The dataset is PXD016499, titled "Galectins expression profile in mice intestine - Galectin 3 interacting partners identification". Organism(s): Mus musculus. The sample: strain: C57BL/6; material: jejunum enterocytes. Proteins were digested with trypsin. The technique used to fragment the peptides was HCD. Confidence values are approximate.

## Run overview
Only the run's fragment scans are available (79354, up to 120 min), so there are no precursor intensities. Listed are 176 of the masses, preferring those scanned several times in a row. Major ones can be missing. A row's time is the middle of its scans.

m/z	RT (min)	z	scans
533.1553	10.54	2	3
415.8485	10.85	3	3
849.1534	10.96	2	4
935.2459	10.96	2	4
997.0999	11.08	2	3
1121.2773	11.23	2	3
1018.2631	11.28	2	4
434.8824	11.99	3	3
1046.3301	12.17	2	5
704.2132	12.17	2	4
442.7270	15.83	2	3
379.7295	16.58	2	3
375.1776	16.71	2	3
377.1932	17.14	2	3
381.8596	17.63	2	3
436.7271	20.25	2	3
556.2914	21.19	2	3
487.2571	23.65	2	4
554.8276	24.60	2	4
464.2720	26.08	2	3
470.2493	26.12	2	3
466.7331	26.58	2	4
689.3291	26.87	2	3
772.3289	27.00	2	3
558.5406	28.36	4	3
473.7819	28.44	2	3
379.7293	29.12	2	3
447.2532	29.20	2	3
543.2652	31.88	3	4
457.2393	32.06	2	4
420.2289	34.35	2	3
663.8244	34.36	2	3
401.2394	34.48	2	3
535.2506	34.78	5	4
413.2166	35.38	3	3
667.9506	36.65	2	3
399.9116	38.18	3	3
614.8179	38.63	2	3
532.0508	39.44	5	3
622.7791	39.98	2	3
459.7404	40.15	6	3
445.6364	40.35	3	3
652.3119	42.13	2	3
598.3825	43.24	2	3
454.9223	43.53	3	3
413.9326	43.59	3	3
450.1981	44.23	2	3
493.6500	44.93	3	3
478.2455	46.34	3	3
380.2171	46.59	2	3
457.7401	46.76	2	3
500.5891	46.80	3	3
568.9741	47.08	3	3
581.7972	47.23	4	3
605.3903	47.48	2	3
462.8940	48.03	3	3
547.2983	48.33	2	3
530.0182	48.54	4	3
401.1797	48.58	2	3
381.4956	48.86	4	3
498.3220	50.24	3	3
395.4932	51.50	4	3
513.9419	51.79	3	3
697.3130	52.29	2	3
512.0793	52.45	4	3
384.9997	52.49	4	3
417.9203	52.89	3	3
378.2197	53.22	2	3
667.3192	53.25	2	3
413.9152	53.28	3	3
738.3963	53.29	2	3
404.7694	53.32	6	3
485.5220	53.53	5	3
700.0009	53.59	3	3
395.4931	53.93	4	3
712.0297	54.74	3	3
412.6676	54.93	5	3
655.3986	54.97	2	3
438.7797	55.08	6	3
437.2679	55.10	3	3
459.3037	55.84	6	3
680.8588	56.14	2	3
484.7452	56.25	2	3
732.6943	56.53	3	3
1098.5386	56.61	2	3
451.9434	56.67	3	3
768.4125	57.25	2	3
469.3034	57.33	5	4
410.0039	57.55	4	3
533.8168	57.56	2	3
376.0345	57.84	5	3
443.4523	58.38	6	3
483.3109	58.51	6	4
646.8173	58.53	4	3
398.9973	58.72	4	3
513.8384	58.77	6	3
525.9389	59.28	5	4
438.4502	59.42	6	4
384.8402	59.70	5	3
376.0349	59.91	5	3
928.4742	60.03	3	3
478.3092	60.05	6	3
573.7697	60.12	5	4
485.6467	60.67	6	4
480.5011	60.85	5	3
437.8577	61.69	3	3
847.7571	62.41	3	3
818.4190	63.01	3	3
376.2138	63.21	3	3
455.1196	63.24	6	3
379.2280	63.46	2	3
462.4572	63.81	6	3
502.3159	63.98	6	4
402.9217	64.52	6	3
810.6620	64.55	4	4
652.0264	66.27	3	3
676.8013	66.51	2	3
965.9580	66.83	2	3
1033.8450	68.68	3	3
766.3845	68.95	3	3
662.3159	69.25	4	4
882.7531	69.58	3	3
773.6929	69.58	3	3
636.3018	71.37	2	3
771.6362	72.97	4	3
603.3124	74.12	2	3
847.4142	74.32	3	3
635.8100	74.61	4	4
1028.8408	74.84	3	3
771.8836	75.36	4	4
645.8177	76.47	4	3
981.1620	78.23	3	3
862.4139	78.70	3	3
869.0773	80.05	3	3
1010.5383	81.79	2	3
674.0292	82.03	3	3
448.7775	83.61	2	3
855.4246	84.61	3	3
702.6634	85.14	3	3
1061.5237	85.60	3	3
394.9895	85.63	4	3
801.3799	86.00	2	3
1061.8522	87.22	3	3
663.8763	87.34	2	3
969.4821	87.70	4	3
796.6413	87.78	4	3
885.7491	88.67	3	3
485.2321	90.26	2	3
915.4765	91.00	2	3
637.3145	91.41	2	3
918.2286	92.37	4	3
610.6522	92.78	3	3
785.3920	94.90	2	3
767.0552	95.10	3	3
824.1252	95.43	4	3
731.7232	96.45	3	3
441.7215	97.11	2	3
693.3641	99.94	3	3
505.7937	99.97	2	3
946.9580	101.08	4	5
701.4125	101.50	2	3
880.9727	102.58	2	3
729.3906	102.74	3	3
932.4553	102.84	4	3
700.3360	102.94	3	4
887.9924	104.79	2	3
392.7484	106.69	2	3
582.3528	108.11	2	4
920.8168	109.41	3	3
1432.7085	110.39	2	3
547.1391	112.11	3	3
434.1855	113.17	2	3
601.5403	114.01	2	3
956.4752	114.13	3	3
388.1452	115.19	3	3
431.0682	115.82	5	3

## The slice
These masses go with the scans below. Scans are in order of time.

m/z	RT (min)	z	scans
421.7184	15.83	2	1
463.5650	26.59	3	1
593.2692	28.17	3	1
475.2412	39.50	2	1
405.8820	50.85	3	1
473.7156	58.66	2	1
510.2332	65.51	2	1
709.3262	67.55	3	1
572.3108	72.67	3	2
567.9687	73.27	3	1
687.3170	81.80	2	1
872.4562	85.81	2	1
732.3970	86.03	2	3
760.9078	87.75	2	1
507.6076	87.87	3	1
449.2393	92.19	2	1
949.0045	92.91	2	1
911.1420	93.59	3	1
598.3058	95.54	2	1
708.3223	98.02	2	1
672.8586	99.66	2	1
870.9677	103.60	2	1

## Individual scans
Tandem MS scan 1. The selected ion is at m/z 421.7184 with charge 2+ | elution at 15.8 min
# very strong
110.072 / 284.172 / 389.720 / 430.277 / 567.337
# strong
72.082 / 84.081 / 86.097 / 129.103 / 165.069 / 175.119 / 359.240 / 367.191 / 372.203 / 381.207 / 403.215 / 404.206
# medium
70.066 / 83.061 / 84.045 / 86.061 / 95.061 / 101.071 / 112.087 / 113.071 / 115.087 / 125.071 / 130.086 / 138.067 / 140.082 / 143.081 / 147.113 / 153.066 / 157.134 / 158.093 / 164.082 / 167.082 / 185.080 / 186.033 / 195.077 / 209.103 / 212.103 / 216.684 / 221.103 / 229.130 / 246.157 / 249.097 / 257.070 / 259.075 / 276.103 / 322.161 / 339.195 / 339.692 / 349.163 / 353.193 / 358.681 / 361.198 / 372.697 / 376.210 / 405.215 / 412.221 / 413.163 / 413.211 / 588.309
Marked peaks: 175.119 y1 +R; 246.157 y2 +A; 359.240 y3 +I; 430.277 y4 +A; 567.337 y5 +H; 284.172 y5 2+; 276.103 b2 +M[+15.9949]Q; 413.163 b3 +H; 158.093 y1-NH3; 229.130 y2-NH3; 339.692 y6-NH3 2+; 212.103 b2-CH4SO; 259.075 b2-NH3; 349.163 b3-CH4SO; 389.720 prec-CH4SO 2+; 413.211 prec-NH3 2+; 84.045 imm Q-NH3; 86.097 imm L/I; 101.071 imm Q; 110.072 imm H; 112.087 imm R-NH3
Rank 1: M[+15.9949]QHAIAR
Probability: 99%
Lower-ranked matches: n/a

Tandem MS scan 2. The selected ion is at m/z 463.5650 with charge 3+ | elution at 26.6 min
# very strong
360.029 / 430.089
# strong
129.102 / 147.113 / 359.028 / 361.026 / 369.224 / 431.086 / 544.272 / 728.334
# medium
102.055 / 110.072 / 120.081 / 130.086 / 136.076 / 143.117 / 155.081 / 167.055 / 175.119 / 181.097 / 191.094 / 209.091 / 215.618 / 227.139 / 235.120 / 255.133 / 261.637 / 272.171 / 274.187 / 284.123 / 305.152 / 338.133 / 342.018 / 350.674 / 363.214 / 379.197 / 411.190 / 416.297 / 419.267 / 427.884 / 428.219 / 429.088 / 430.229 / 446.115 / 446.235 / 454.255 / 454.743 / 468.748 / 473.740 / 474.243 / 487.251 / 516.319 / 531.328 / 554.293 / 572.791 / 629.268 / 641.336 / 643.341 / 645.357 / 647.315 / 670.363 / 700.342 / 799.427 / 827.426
Marked peaks: 147.113 y1 +K; 430.229 y4 +PGE; 215.618 y4 2+; 487.251 y5 +G; 544.272 y6 +G; 643.341 y7 +V; 799.427 y9 +GV; 468.748 y10 2+ +H; 129.102 y1-H2O; 130.086 y1-NH3; 572.791 y12-H2O 2+; 209.091 b2-H2O; 338.133 b3-H2O; 629.268 b6-H2O; 728.334 b7-H2O; 102.055 a1; 284.123 internal PGE; 110.072 imm H
Rank 1: EPEPHGVVGGPGEK
Probability: 99%
Lower-ranked matches: n/a

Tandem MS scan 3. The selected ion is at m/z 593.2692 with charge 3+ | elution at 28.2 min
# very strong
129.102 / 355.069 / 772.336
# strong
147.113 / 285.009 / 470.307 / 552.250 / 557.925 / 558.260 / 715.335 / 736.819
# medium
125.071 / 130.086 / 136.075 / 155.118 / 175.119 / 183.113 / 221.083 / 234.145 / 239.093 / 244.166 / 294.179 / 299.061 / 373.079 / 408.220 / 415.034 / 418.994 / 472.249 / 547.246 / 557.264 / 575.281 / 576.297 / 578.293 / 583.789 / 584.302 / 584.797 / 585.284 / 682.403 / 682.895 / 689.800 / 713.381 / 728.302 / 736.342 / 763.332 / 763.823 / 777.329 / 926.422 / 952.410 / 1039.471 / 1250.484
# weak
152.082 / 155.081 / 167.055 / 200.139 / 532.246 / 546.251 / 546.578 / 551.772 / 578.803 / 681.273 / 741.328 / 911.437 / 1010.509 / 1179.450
Marked peaks: -
Rank 1: not identified

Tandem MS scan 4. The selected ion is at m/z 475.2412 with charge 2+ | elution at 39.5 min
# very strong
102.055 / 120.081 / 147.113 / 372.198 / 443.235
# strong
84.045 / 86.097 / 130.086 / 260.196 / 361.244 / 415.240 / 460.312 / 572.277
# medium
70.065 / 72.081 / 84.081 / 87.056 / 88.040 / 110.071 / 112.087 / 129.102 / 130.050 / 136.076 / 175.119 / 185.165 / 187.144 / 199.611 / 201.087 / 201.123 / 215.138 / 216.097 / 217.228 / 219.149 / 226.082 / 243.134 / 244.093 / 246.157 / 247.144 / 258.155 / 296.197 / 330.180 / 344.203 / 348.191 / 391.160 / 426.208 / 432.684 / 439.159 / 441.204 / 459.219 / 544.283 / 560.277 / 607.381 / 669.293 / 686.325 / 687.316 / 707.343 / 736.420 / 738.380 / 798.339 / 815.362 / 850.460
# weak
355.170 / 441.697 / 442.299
Marked peaks: 175.119 y1 +R; 246.157 y2 +A; 560.277 y5 +AQD; 707.343 y6 +F; 243.134 b2 +LE; 443.235 b4-H2O; 572.277 b5-NH3; 686.325 b6-H2O; 215.138 a2; 84.045 imm E-H2O; 86.097 imm L/I; 88.040 imm D; 102.055 imm E; 112.087 imm R-NH3; 120.081 imm F
Rank 1: LEFAQDAR
Probability: 95%
Lower-ranked matches: n/a
Probable co-eluting peptide: RTNAENEFVTIK [z=3] - 147.113 y1; 258.155 b2; 260.196 y2; 361.244 y3; 372.198 b3; 460.312 y4; 607.381 y5; 736.420 y6; 815.362 b7

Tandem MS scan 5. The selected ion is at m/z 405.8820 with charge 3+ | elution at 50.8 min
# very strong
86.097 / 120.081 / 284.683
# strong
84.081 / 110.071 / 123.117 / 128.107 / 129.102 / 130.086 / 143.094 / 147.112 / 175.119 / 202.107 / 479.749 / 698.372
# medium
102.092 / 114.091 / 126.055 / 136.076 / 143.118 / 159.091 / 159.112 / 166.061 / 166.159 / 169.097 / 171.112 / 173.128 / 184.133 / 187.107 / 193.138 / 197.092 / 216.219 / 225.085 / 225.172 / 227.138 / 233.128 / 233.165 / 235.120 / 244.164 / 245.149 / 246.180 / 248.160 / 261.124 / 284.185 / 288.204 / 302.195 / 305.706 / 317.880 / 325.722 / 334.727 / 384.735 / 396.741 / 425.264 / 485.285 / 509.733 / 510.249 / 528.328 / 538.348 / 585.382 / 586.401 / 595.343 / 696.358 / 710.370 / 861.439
Marked peaks: 175.119 y1 +R; 288.204 y2 +L; 425.264 y3 +H; 538.348 y4 +L; 698.372 y5 +C[+57.0215]; 861.439 y6 +Y; 479.749 y7 2+ +P; 171.112 b2 +IG; 143.118 a2; 86.097 imm L/I; 110.071 imm H; 136.076 imm Y
Rank 1: IGSPYC[+57.0215]LHLR
Probability: 99%
Lower-ranked matches: n/a

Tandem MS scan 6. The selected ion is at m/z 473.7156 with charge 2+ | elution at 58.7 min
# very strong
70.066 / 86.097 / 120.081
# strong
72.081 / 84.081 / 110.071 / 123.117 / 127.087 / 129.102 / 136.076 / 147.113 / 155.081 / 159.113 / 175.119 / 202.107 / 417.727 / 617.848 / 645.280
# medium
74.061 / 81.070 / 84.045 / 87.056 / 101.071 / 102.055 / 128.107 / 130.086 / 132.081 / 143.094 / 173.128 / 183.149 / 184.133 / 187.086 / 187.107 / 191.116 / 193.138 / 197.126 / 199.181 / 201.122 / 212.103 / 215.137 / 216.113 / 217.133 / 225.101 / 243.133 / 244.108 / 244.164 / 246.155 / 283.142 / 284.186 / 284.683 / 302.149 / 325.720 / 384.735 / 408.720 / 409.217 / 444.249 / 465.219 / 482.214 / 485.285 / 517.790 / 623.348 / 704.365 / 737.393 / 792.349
Marked peaks: 175.119 y1 +R; 482.214 y3 +FC[+57.0215]; 645.280 y4 +Y; 792.349 y5 +F; 155.081 b2 +GP; 302.149 b3 +F; 127.087 a2; 70.066 imm P; 120.081 imm F; 136.076 imm Y
Rank 1: GPFYFC[+57.0215]R
Probability: 95%
Lower-ranked matches: n/a

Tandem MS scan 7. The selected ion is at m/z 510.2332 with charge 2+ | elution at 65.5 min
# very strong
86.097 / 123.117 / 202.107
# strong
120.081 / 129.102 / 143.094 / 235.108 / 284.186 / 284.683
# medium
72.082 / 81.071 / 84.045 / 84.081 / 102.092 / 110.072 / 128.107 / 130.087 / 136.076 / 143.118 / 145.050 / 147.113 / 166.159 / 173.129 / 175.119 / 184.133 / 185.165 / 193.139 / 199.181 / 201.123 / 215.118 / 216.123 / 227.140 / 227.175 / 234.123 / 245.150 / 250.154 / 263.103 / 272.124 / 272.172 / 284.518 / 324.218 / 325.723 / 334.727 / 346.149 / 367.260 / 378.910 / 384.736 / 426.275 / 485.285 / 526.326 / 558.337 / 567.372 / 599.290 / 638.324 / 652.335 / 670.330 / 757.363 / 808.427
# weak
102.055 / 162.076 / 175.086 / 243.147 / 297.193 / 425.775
Marked peaks: 175.119 y1 +R; 599.290 y4 +YNF; 670.330 y5 +A; 757.363 y6 +S; 263.103 b2 +DF; 235.108 a2; 120.081 imm F; 136.076 imm Y
Rank 1: DFSAYNFR
Probability: 90%
Lower-ranked matches: n/a

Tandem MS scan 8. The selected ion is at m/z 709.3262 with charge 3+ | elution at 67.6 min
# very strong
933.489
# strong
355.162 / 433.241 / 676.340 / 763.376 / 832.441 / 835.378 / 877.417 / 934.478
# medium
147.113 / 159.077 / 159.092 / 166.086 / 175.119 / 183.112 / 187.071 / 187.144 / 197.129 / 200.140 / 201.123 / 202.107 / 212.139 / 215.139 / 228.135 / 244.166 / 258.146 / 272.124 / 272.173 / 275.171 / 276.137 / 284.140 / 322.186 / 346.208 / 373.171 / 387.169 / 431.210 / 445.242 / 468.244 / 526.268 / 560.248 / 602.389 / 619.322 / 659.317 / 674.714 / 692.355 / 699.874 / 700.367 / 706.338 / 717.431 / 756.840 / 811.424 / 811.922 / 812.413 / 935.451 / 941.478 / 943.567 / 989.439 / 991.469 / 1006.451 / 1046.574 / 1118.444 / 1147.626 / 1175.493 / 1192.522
Marked peaks: 147.113 y1 +K; 275.171 y2 +Q; 346.208 y3 +A; 433.241 y4 +S; 619.322 y5 +W; 676.340 y6 +G; 763.376 y7 +S; 877.417 y8 +N; 1006.451 y9 +E; 1192.522 y11 +GE; 276.137 b2 +M[+15.9949]K; 706.338 b5 +PWF; 835.378 b6 +E; 991.469 b8 +VG; 258.146 y2-NH3; 659.317 y6-NH3; 989.439 y9-NH3; 1175.493 y11-NH3; 212.139 b2-CH4SO; 431.210 internal PWF; 560.248 internal PWFE; 159.092 imm W
Rank 1: M[+15.9949]KPWFEVGEENSGWSAQK
Probability: 99%
Lower-ranked matches: n/a

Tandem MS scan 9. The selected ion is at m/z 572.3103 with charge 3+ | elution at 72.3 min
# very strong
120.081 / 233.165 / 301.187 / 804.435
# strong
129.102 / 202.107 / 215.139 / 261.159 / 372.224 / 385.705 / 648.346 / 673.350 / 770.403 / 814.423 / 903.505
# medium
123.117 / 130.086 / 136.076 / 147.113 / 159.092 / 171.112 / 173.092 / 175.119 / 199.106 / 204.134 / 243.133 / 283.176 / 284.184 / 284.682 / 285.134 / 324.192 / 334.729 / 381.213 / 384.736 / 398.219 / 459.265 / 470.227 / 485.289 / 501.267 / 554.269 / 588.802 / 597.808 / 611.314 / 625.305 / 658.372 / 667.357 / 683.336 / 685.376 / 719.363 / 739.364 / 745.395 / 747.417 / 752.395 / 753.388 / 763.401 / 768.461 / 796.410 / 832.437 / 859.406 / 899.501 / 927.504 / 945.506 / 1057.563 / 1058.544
Marked peaks: 147.113 y1 +K; 204.134 y2 +G; 301.187 y3 +P; 372.224 y4 +A; 501.267 y5 +E; 673.350 y7 +TA; 770.403 y8 +P; 385.705 y8 2+; 597.808 y12 2+; 261.159 b2 +LF; 658.372 b5 +IFH; 745.395 b6 +S; 832.437 b7 +S; 129.102 y1-H2O; 130.086 y1-NH3; 283.176 y3-H2O; 752.395 y8-H2O; 588.802 y12-H2O 2+; 814.423 b7-H2O; 927.504 b8-H2O; 233.165 a2; 804.435 a7; 171.112 internal PT-CO; 173.092 internal TA; 199.106 internal PT; 285.134 internal FH; 398.219 internal IFH; 470.227 internal PTAEA; 120.081 imm F
Rank 1: LFIFHSSLPTAEAPGK
Probability: 99%
Lower-ranked matches: n/a

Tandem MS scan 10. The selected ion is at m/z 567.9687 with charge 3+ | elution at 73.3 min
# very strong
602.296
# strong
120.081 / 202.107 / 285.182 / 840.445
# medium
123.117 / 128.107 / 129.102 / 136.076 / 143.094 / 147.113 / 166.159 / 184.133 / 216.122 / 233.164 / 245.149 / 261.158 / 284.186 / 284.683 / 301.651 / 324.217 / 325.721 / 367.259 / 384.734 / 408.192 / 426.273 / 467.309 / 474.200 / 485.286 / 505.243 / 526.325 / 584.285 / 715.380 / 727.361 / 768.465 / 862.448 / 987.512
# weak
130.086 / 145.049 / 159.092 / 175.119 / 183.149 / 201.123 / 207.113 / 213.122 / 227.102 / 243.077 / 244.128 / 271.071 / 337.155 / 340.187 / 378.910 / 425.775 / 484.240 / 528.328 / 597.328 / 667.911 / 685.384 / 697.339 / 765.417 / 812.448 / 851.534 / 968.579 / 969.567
Marked peaks: 147.113 y1 +K; 408.192 y3 +C[+57.0215]T; 505.243 y4 +P; 602.296 y5 +P; 301.651 y5 2+; 715.380 y6 +L; 862.448 y7 +F; 244.128 b2 +KD; 727.361 b7; 840.445 b8 +I; 987.512 b9 +F; 129.102 y1-H2O; 130.086 y1-NH3; 584.285 y5-H2O; 227.102 b2-NH3; 812.448 a8; 201.123 internal LS; 233.164 internal IF-CO; 261.158 internal IF; 340.187 internal PEL; 484.240 internal PELSG; 120.081 imm F
Rank 1: KDPELSGIFLPPC[+57.0215]TK
Probability: 99%
Lower-ranked matches: n/a

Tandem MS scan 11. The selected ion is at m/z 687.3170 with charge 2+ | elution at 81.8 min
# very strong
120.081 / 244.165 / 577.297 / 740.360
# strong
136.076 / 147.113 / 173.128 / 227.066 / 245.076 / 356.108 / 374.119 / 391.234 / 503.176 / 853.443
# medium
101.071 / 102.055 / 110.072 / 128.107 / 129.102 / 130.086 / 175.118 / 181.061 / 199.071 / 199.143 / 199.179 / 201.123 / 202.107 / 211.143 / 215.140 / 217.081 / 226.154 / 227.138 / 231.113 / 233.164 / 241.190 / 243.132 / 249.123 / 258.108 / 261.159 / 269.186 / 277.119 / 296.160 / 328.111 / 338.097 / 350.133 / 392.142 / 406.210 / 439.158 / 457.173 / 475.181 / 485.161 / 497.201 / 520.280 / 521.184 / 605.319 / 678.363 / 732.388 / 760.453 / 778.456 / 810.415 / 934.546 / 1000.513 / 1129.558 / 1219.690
Marked peaks: 147.113 y1 +K; 244.165 y2 +P; 391.234 y3 +F; 520.280 y4 +E; 577.297 y5 +G; 740.360 y6 +Y; 853.443 y7 +L; 1000.513 y8 +F; 1129.558 y9 +E; 245.076 b2 +ED; 374.119 b3 +E; 521.184 b4 +F; 129.102 y1-H2O; 130.086 y1-NH3; 226.154 y2-H2O; 227.138 y2-NH3; 227.066 b2-H2O; 356.108 b3-H2O; 503.176 b4-H2O; 102.055 a1; 217.081 a2; 233.164 internal FL-CO; 249.123 internal EF-CO; 261.159 internal FL; 277.119 internal EF; 350.133 internal YGE; 392.142 internal DEF; 497.201 internal YGEF; 120.081 imm F; 136.076 imm Y
Rank 1: EDEFLYGEFPK
Probability: 99%
Lower-ranked matches: n/a

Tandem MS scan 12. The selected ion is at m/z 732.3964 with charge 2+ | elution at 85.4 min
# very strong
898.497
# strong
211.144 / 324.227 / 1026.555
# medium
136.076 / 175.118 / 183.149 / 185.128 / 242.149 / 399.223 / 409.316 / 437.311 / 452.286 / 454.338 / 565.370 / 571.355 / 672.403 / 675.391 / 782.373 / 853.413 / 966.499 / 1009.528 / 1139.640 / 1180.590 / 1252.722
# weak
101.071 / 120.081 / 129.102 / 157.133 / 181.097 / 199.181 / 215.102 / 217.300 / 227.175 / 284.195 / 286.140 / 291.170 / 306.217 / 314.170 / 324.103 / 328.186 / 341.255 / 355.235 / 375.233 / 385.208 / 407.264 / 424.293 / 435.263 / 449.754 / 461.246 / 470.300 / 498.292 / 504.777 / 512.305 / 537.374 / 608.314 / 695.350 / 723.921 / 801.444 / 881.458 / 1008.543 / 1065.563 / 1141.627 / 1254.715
Marked peaks: 175.118 y1 +R; 461.246 y4 +GQT; 608.314 y5 +F; 695.350 y6 +S; 782.373 y7 +S; 853.413 y8 +A; 966.499 y9 +I; 1065.563 y10 +V; 1180.590 y11 +D; 185.128 b2 +LA; 284.195 b3 +V; 399.223 b4 +D; 498.292 b5 +V; 157.133 a2; 101.071 imm Q; 120.081 imm F
Rank 1: LAVDVIASSFGQTR
Probability: 99%
Lower-ranked matches: n/a
Probable co-eluting peptide: LPLLQPETPVSLR [z=2] - 211.144 b2; 324.227 b3; 375.233 y3; 437.311 b4; 565.370 b5; 571.355 y5; 672.403 y6; 801.444 y7; 898.497 y8; 1026.555 y9; 1139.640 y10; 1252.722 y11

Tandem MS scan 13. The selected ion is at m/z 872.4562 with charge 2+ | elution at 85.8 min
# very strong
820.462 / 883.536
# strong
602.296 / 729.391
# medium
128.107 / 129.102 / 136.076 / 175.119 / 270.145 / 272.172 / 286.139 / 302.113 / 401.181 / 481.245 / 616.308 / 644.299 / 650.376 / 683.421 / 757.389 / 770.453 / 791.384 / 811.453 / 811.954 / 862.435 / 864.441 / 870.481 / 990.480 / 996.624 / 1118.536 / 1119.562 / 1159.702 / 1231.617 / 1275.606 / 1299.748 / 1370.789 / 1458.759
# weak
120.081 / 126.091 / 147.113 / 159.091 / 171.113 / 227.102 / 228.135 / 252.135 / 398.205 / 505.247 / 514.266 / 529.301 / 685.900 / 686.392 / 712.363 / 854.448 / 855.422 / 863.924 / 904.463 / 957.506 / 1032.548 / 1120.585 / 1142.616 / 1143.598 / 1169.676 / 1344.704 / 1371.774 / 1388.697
Compared with scan 10, the neutral mass is about 42.01 Da heavier. The peaks in common include that scan's y1, y4, y5 and y7. Shifted by that mass: scan 10's b2 to 286.139.
Marked peaks: 147.113 y1 +K; 505.247 y4 +PC[+57.0215]T; 602.296 y5 +P; 862.435 y7 +FL; 1032.548 y9 +GI; 1458.759 y13; 171.113 b1 +[+42.0106]-K; 286.139 b2 +D; 712.363 b6; 1142.616 b10; 129.102 y1-H2O; 957.506 y8-H2O; 1344.704 y12-NH3; 864.441 b8-H2O; 863.924 prec-NH3 2+; 120.081 imm F
Rank 1: [+42.0106]-KDPELSGIFLPPC[+57.0215]TK
Probability: 70%
Lower-ranked matches: K[+42.0106]DPELSGIFLPPC[+57.0215]TK, 10%
Localization is not certain.

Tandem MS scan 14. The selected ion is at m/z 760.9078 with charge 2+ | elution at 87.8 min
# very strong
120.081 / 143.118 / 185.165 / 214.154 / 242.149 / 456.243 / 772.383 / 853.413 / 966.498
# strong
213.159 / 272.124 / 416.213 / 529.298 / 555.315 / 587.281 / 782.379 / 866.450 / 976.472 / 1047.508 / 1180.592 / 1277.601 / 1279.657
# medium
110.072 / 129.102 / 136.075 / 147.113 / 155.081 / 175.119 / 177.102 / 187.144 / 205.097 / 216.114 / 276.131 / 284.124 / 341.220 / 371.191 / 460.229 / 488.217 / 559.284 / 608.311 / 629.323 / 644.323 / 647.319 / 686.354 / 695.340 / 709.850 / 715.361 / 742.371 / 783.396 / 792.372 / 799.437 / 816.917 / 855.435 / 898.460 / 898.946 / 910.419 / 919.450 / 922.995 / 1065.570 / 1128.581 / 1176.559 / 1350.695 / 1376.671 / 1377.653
Compared with scan 12, this peptide measures about 57.02 Da heavier. The peaks in common include scan 12's y1, y5, y6, y7, y8, y9, y10 and y11. Moved by the same mass: that scan's b2 to 242.149, b3 to 341.220, b4 to 456.243, b5 to 555.315.
Marked peaks: 175.119 y1 +R; 608.311 y5; 695.340 y6 +S; 782.379 y7 +S; 853.413 y8 +A; 966.498 y9 +I; 1065.570 y10 +V; 1180.592 y11 +D; 1279.657 y12 +V; 1350.695 y13 +A; 242.149 b2 +[+57.0215]-LA; 341.220 b3 +V; 456.243 b4 +D; 555.315 b5 +V; 143.118 a1; 214.154 a2; 177.102 internal FG-CO; 185.165 internal VI-CO; 205.097 internal FG; 213.159 internal VI; 120.081 imm F
Rank 1: [+57.0215]-LAVDVIASSFGQTR
Probability: 85%
Lower-ranked matches: n/a

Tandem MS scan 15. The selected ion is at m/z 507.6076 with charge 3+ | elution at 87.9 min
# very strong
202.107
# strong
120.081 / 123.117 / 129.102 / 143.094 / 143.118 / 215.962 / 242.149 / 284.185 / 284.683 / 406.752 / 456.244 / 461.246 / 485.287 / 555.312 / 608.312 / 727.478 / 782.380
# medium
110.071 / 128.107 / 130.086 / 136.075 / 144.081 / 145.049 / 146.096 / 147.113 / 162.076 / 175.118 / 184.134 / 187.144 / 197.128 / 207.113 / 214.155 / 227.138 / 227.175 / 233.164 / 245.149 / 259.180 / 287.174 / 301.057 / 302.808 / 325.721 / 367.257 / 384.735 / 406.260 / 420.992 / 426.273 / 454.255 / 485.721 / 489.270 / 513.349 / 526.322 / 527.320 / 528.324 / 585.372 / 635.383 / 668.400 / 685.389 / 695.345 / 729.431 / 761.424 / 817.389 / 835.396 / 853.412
The same neutral mass as scan 14, in a different charge state and at about the same time. Shared peaks include scan 14's b2, b4, b5, y1, y5, y6, y7 and y8.
Marked peaks: 175.118 y1 +R; 461.246 y4 +GQT; 608.312 y5 +F; 695.345 y6 +S; 782.380 y7 +S; 853.412 y8 +A; 242.149 b2 +[+57.0215]-LA; 456.244 b4 +VD; 555.312 b5 +V; 668.400 b6 +I; 835.396 y8-H2O; 143.118 a1; 214.155 a2; 527.320 a5; 120.081 imm F
Rank 1: [+57.0215]-LAVDVIASSFGQTR
Probability: 75%
Lower-ranked matches: n/a

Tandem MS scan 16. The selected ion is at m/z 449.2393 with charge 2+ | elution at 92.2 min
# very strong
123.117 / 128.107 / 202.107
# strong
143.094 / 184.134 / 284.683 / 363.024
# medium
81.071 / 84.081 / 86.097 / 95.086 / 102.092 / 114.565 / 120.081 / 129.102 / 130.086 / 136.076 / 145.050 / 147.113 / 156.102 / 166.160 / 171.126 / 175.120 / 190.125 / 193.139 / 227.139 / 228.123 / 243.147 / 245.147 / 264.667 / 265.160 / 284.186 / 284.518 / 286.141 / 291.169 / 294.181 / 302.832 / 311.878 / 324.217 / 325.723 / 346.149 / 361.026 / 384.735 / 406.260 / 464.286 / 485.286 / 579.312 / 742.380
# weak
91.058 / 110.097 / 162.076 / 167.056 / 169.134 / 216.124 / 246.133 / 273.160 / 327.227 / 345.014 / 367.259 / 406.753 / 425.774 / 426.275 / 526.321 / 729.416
Marked peaks: 147.113 y1 +K; 294.181 y2 +F; 464.286 y4 +GL; 579.312 y5 +D; 742.380 y6 +Y; 156.102 b1 +[+42.0106]-L; 129.102 y1-H2O; 130.086 y1-NH3; 128.107 a1; 291.169 a2; 286.141 internal DGL; 84.081 imm K-NH3; 86.097 imm L/I; 120.081 imm F; 136.076 imm Y
Rank 1: [+42.0106]-LYDGLFK
Probability: 75%
Lower-ranked matches: n/a

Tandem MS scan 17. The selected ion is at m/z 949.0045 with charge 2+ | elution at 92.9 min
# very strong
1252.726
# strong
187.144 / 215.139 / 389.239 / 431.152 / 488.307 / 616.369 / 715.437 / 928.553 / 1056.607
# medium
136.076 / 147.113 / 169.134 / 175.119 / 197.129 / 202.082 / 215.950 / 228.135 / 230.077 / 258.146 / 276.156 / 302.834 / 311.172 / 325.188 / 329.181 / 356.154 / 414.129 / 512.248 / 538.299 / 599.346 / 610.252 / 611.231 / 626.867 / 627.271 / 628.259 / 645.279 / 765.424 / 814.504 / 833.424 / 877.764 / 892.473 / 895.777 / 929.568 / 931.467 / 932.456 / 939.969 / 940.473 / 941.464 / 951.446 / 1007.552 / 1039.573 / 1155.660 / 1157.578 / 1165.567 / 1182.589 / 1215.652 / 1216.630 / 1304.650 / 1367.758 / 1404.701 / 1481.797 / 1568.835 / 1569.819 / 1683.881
Marked peaks: 147.113 y1 +K; 276.156 y2 +E; 389.239 y3 +L; 488.307 y4 +V; 616.369 y5 +Q; 715.437 y6 +V; 814.504 y7 +V; 928.553 y8 +N; 1056.607 y9 +Q; 1155.660 y10 +V; 1252.726 y11 +P; 626.867 y11 2+; 1367.758 y12 +D; 1481.797 y13 +N; 1568.835 y14 +S; 215.139 b2 +TL; 329.181 b3 +N; 645.279 b6 +SND; 1182.589 b11; 258.146 y2-H2O; 599.346 y5-NH3; 1039.573 y9-NH3; 833.424 y15-NH3 2+; 197.129 b2-H2O; 311.172 b3-H2O; 512.248 b5-H2O; 627.271 b6-H2O; 628.259 b6-NH3; 951.446 b9-H2O; 187.144 a2; 202.082 internal NS; 228.135 internal LN; 230.077 internal ND; 325.188 internal PVQ; 431.152 internal NSND; 538.299 internal PVQNV
Rank 1: TLNSNDPVQNVVQVLEK
Probability: 99%
Lower-ranked matches: n/a

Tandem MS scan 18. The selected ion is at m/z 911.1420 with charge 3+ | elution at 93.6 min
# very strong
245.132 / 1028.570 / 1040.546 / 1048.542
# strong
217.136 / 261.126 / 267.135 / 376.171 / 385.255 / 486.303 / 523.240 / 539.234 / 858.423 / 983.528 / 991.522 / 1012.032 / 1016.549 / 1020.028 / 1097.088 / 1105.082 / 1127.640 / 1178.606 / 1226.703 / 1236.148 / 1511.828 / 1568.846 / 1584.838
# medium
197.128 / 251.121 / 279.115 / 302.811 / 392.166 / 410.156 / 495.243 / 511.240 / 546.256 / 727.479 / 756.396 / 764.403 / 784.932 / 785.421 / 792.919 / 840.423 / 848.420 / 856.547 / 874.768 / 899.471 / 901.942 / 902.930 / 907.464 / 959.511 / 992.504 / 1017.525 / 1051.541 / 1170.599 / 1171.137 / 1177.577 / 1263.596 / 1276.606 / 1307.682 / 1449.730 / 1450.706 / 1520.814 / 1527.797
Marked peaks: 385.255 y3 +PIR; 486.303 y4 +T; 727.479 y6 +LK; 1028.570 y9 +GDE; 1127.640 y10 +V; 1226.703 y11 +V; 1527.797 y14 +PGM[+15.9949]; 764.403 y14 2+; 1584.838 y15 +G; 792.919 y15 2+; 907.464 y17 2+ +TQ; 991.522 y19 2+ +PA; 1020.028 y20 2+ +G; 1048.542 y21 2+ +G; 1105.082 y22 2+ +I; 1178.606 y23 2+ +F; 245.132 b2 +IM; 376.171 b3 +M; 523.240 b4 +F; 217.136 a2; 495.243 a4; 251.121 internal MF-CO; 279.115 internal MF; 410.156 internal MMF
Rank 1: IMMFIGGPATQGPGM[+15.9949]VVGDELKTPIR
Probability: 90%
Lower-ranked matches: IM[+15.9949]MFIGGPATQGPGMVVGDELKTPIR, 5%
Localization is not certain.

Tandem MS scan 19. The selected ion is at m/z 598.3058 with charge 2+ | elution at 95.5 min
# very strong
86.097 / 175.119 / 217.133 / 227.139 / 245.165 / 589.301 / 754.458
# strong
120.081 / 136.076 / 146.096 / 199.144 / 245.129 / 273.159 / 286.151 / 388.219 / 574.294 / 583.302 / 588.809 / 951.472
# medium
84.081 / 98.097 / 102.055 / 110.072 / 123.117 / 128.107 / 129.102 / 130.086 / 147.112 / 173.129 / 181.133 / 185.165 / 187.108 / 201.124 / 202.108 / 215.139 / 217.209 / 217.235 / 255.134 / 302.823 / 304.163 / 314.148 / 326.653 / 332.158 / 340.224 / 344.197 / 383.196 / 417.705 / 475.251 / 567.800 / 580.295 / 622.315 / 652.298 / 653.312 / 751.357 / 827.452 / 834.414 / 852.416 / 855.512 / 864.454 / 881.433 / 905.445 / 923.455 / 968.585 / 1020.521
Marked peaks: 147.112 y1 +K; 388.219 y4 +PGS; 475.251 y5 +S; 622.315 y6 +F; 751.357 y7 +E; 864.454 y8 +L; 951.472 y9 +S; 245.129 b2 +[+26.0157]-FA; 332.158 b3 +S; 574.294 b5 +LE; 905.445 b8 +FSP; 129.102 y1-H2O; 130.086 y1-NH3; 273.159 y3-H2O; 314.148 b3-H2O; 146.096 a1; 217.133 a2; 304.163 a3; 589.301 prec-H2O 2+; 173.129 internal SL-CO; 201.124 internal SL; 84.081 imm K-NH3; 86.097 imm L/I; 102.055 imm E; 120.081 imm F
Rank 1: [+26.0157]-FASLEFSPGSK
Probability: 85%
Lower-ranked matches: n/a

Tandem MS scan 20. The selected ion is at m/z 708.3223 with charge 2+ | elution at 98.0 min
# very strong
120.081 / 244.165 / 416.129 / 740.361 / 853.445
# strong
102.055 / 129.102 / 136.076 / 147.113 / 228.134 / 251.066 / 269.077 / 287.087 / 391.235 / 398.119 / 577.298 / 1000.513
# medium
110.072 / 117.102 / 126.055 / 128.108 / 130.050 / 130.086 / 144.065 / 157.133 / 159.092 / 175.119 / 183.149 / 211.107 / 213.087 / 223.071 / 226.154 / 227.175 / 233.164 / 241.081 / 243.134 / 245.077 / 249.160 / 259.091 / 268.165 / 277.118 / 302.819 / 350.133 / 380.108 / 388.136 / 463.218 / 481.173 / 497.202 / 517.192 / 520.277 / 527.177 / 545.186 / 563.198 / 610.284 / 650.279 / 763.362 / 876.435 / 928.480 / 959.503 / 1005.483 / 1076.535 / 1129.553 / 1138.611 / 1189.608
Against scan 11, the neutral mass is about 42.01 Da heavier. The peaks in common include that scan's y2, y3, y4, y5, y6, y7, y8 and y9. Moved by the same mass: scan 11's b2 to 287.087, b3 to 416.129, b4 to 563.198.
Marked peaks: 147.113 y1 +K; 244.165 y2 +P; 391.235 y3 +F; 520.277 y4 +E; 577.298 y5 +G; 740.361 y6 +Y; 853.445 y7 +L; 1000.513 y8 +F; 1129.553 y9 +E; 287.087 b2 +[+42.0106]-ED; 416.129 b3 +E; 563.198 b4 +F; 129.102 y1-H2O; 130.086 y1-NH3; 226.154 y2-H2O; 269.077 b2-H2O; 398.119 b3-H2O; 545.186 b4-H2O; 144.065 a1; 259.091 a2; 388.136 a3; 245.077 internal DE; 277.118 internal EF; 350.133 internal YGE; 463.218 internal LYGE; 497.202 internal YGEF; 102.055 imm E; 120.081 imm F; 136.076 imm Y
Rank 1: [+42.0106]-EDEFLYGEFPK
Probability: 75%
Lower-ranked matches: n/a

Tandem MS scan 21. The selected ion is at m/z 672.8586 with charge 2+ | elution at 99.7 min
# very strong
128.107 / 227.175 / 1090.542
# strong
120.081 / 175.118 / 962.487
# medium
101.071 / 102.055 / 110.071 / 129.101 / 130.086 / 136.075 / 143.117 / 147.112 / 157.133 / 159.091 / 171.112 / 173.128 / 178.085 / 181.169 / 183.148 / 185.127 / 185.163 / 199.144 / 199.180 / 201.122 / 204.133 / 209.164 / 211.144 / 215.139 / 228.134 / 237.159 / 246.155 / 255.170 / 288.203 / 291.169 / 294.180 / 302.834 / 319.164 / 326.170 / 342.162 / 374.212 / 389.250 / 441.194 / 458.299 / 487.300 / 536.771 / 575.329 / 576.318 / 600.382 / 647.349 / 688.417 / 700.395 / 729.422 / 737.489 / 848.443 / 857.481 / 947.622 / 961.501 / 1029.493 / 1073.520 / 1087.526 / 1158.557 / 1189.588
Marked peaks: 175.118 y1 +R; 288.203 y2 +L; 389.250 y3 +T; 575.329 y4 +W; 688.417 y5 +L; 848.443 y6 +C[+57.0215]; 962.487 y7 +N; 1090.542 y8 +Q; 255.170 b2 +[+42.0106]-LV; 1073.520 y8-NH3; 536.771 y8-H2O 2+; 237.159 b2-H2O; 128.107 a1; 227.175 a2; 215.139 internal TL; 228.134 internal VQ; 101.071 imm Q; 159.091 imm W
Rank 1: [+42.0106]-LVQNC[+57.0215]LWTLR
Probability: 75%
Lower-ranked matches: n/a

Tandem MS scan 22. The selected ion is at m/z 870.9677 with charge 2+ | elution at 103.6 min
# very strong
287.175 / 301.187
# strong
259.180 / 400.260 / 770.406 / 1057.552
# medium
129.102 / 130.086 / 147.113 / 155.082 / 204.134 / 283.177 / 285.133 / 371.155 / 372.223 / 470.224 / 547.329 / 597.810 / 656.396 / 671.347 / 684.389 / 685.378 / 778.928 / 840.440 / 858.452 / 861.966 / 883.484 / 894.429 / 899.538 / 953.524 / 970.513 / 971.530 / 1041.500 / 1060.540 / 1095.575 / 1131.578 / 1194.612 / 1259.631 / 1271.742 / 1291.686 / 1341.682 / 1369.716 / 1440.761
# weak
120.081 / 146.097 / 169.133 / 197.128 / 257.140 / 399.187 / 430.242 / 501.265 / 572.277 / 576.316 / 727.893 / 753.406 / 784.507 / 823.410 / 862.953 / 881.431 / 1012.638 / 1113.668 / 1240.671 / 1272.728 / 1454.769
Against scan 9, this peptide measures about 26.01 Da heavier. Recurring here: scan 9's y1, y2, y3, y4, y5, y8 and y12 2+. Moved by the same mass: that scan's b2 to 287.175, b5 to 684.389, b7 to 858.452.
Marked peaks: 147.113 y1 +K; 204.134 y2 +G; 301.187 y3 +P; 372.223 y4 +A; 501.265 y5 +E; 770.406 y8 +PTA; 883.484 y9 +L; 970.513 y10 +S; 1057.552 y11 +S; 1194.612 y12 +H; 597.810 y12 2+; 1341.682 y13 +F; 671.347 y13 2+; 1454.769 y14 +I; 727.893 y14 2+; 287.175 b2 +[+26.0157]-LF; 400.260 b3 +I; 547.329 b4 +F; 684.389 b5 +H; 858.452 b7 +SS; 971.530 b8 +L; 1240.671 b11 +PTA; 1369.716 b12 +E; 1440.761 b13 +A; 129.102 y1-H2O; 130.086 y1-NH3; 283.177 y3-H2O; 753.406 b6-H2O; 840.440 b7-H2O; 953.524 b8-H2O; 576.316 b10-H2O 2+; 259.180 a2; 656.396 a5; 861.966 prec-H2O 2+; 155.082 internal PG; 257.140 internal FH-CO; 285.133 internal FH; 399.187 internal PTAE; 470.224 internal PTAEA; 120.081 imm F
Rank 1: [+26.0157]-LFIFHSSLPTAEAPGK
Probability: 85%
Lower-ranked matches: n/a

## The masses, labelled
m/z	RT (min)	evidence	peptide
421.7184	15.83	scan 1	M[+15.9949]QHAIAR
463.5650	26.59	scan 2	EPEPHGVVGGPGEK
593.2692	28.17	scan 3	no label
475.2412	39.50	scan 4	LEFAQDAR
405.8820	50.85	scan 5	IGSPYC[+57.0215]LHLR
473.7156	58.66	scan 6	GPFYFC[+57.0215]R
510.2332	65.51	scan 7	DFSAYNFR
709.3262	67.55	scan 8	M[+15.9949]KPWFEVGEENSGWSAQK
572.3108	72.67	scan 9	LFIFHSSLPTAEAPGK
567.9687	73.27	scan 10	KDPELSGIFLPPC[+57.0215]TK
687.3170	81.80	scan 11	EDEFLYGEFPK
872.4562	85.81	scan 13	[+42.0106]-KDPELSGIFLPPC[+57.0215]TK (uncertain)
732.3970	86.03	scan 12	LAVDVIASSFGQTR
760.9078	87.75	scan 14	[+57.0215]-LAVDVIASSFGQTR
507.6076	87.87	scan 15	[+57.0215]-LAVDVIASSFGQTR (uncertain)
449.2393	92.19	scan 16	[+42.0106]-LYDGLFK (uncertain)
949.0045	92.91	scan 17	TLNSNDPVQNVVQVLEK
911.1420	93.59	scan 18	IMMFIGGPATQGPGM[+15.9949]VVGDELKTPIR (site uncertain)
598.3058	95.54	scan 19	[+26.0157]-FASLEFSPGSK
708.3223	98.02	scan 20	[+42.0106]-EDEFLYGEFPK (uncertain)
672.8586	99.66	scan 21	[+42.0106]-LVQNC[+57.0215]LWTLR (uncertain)
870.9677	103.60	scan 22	[+26.0157]-LFIFHSSLPTAEAPGK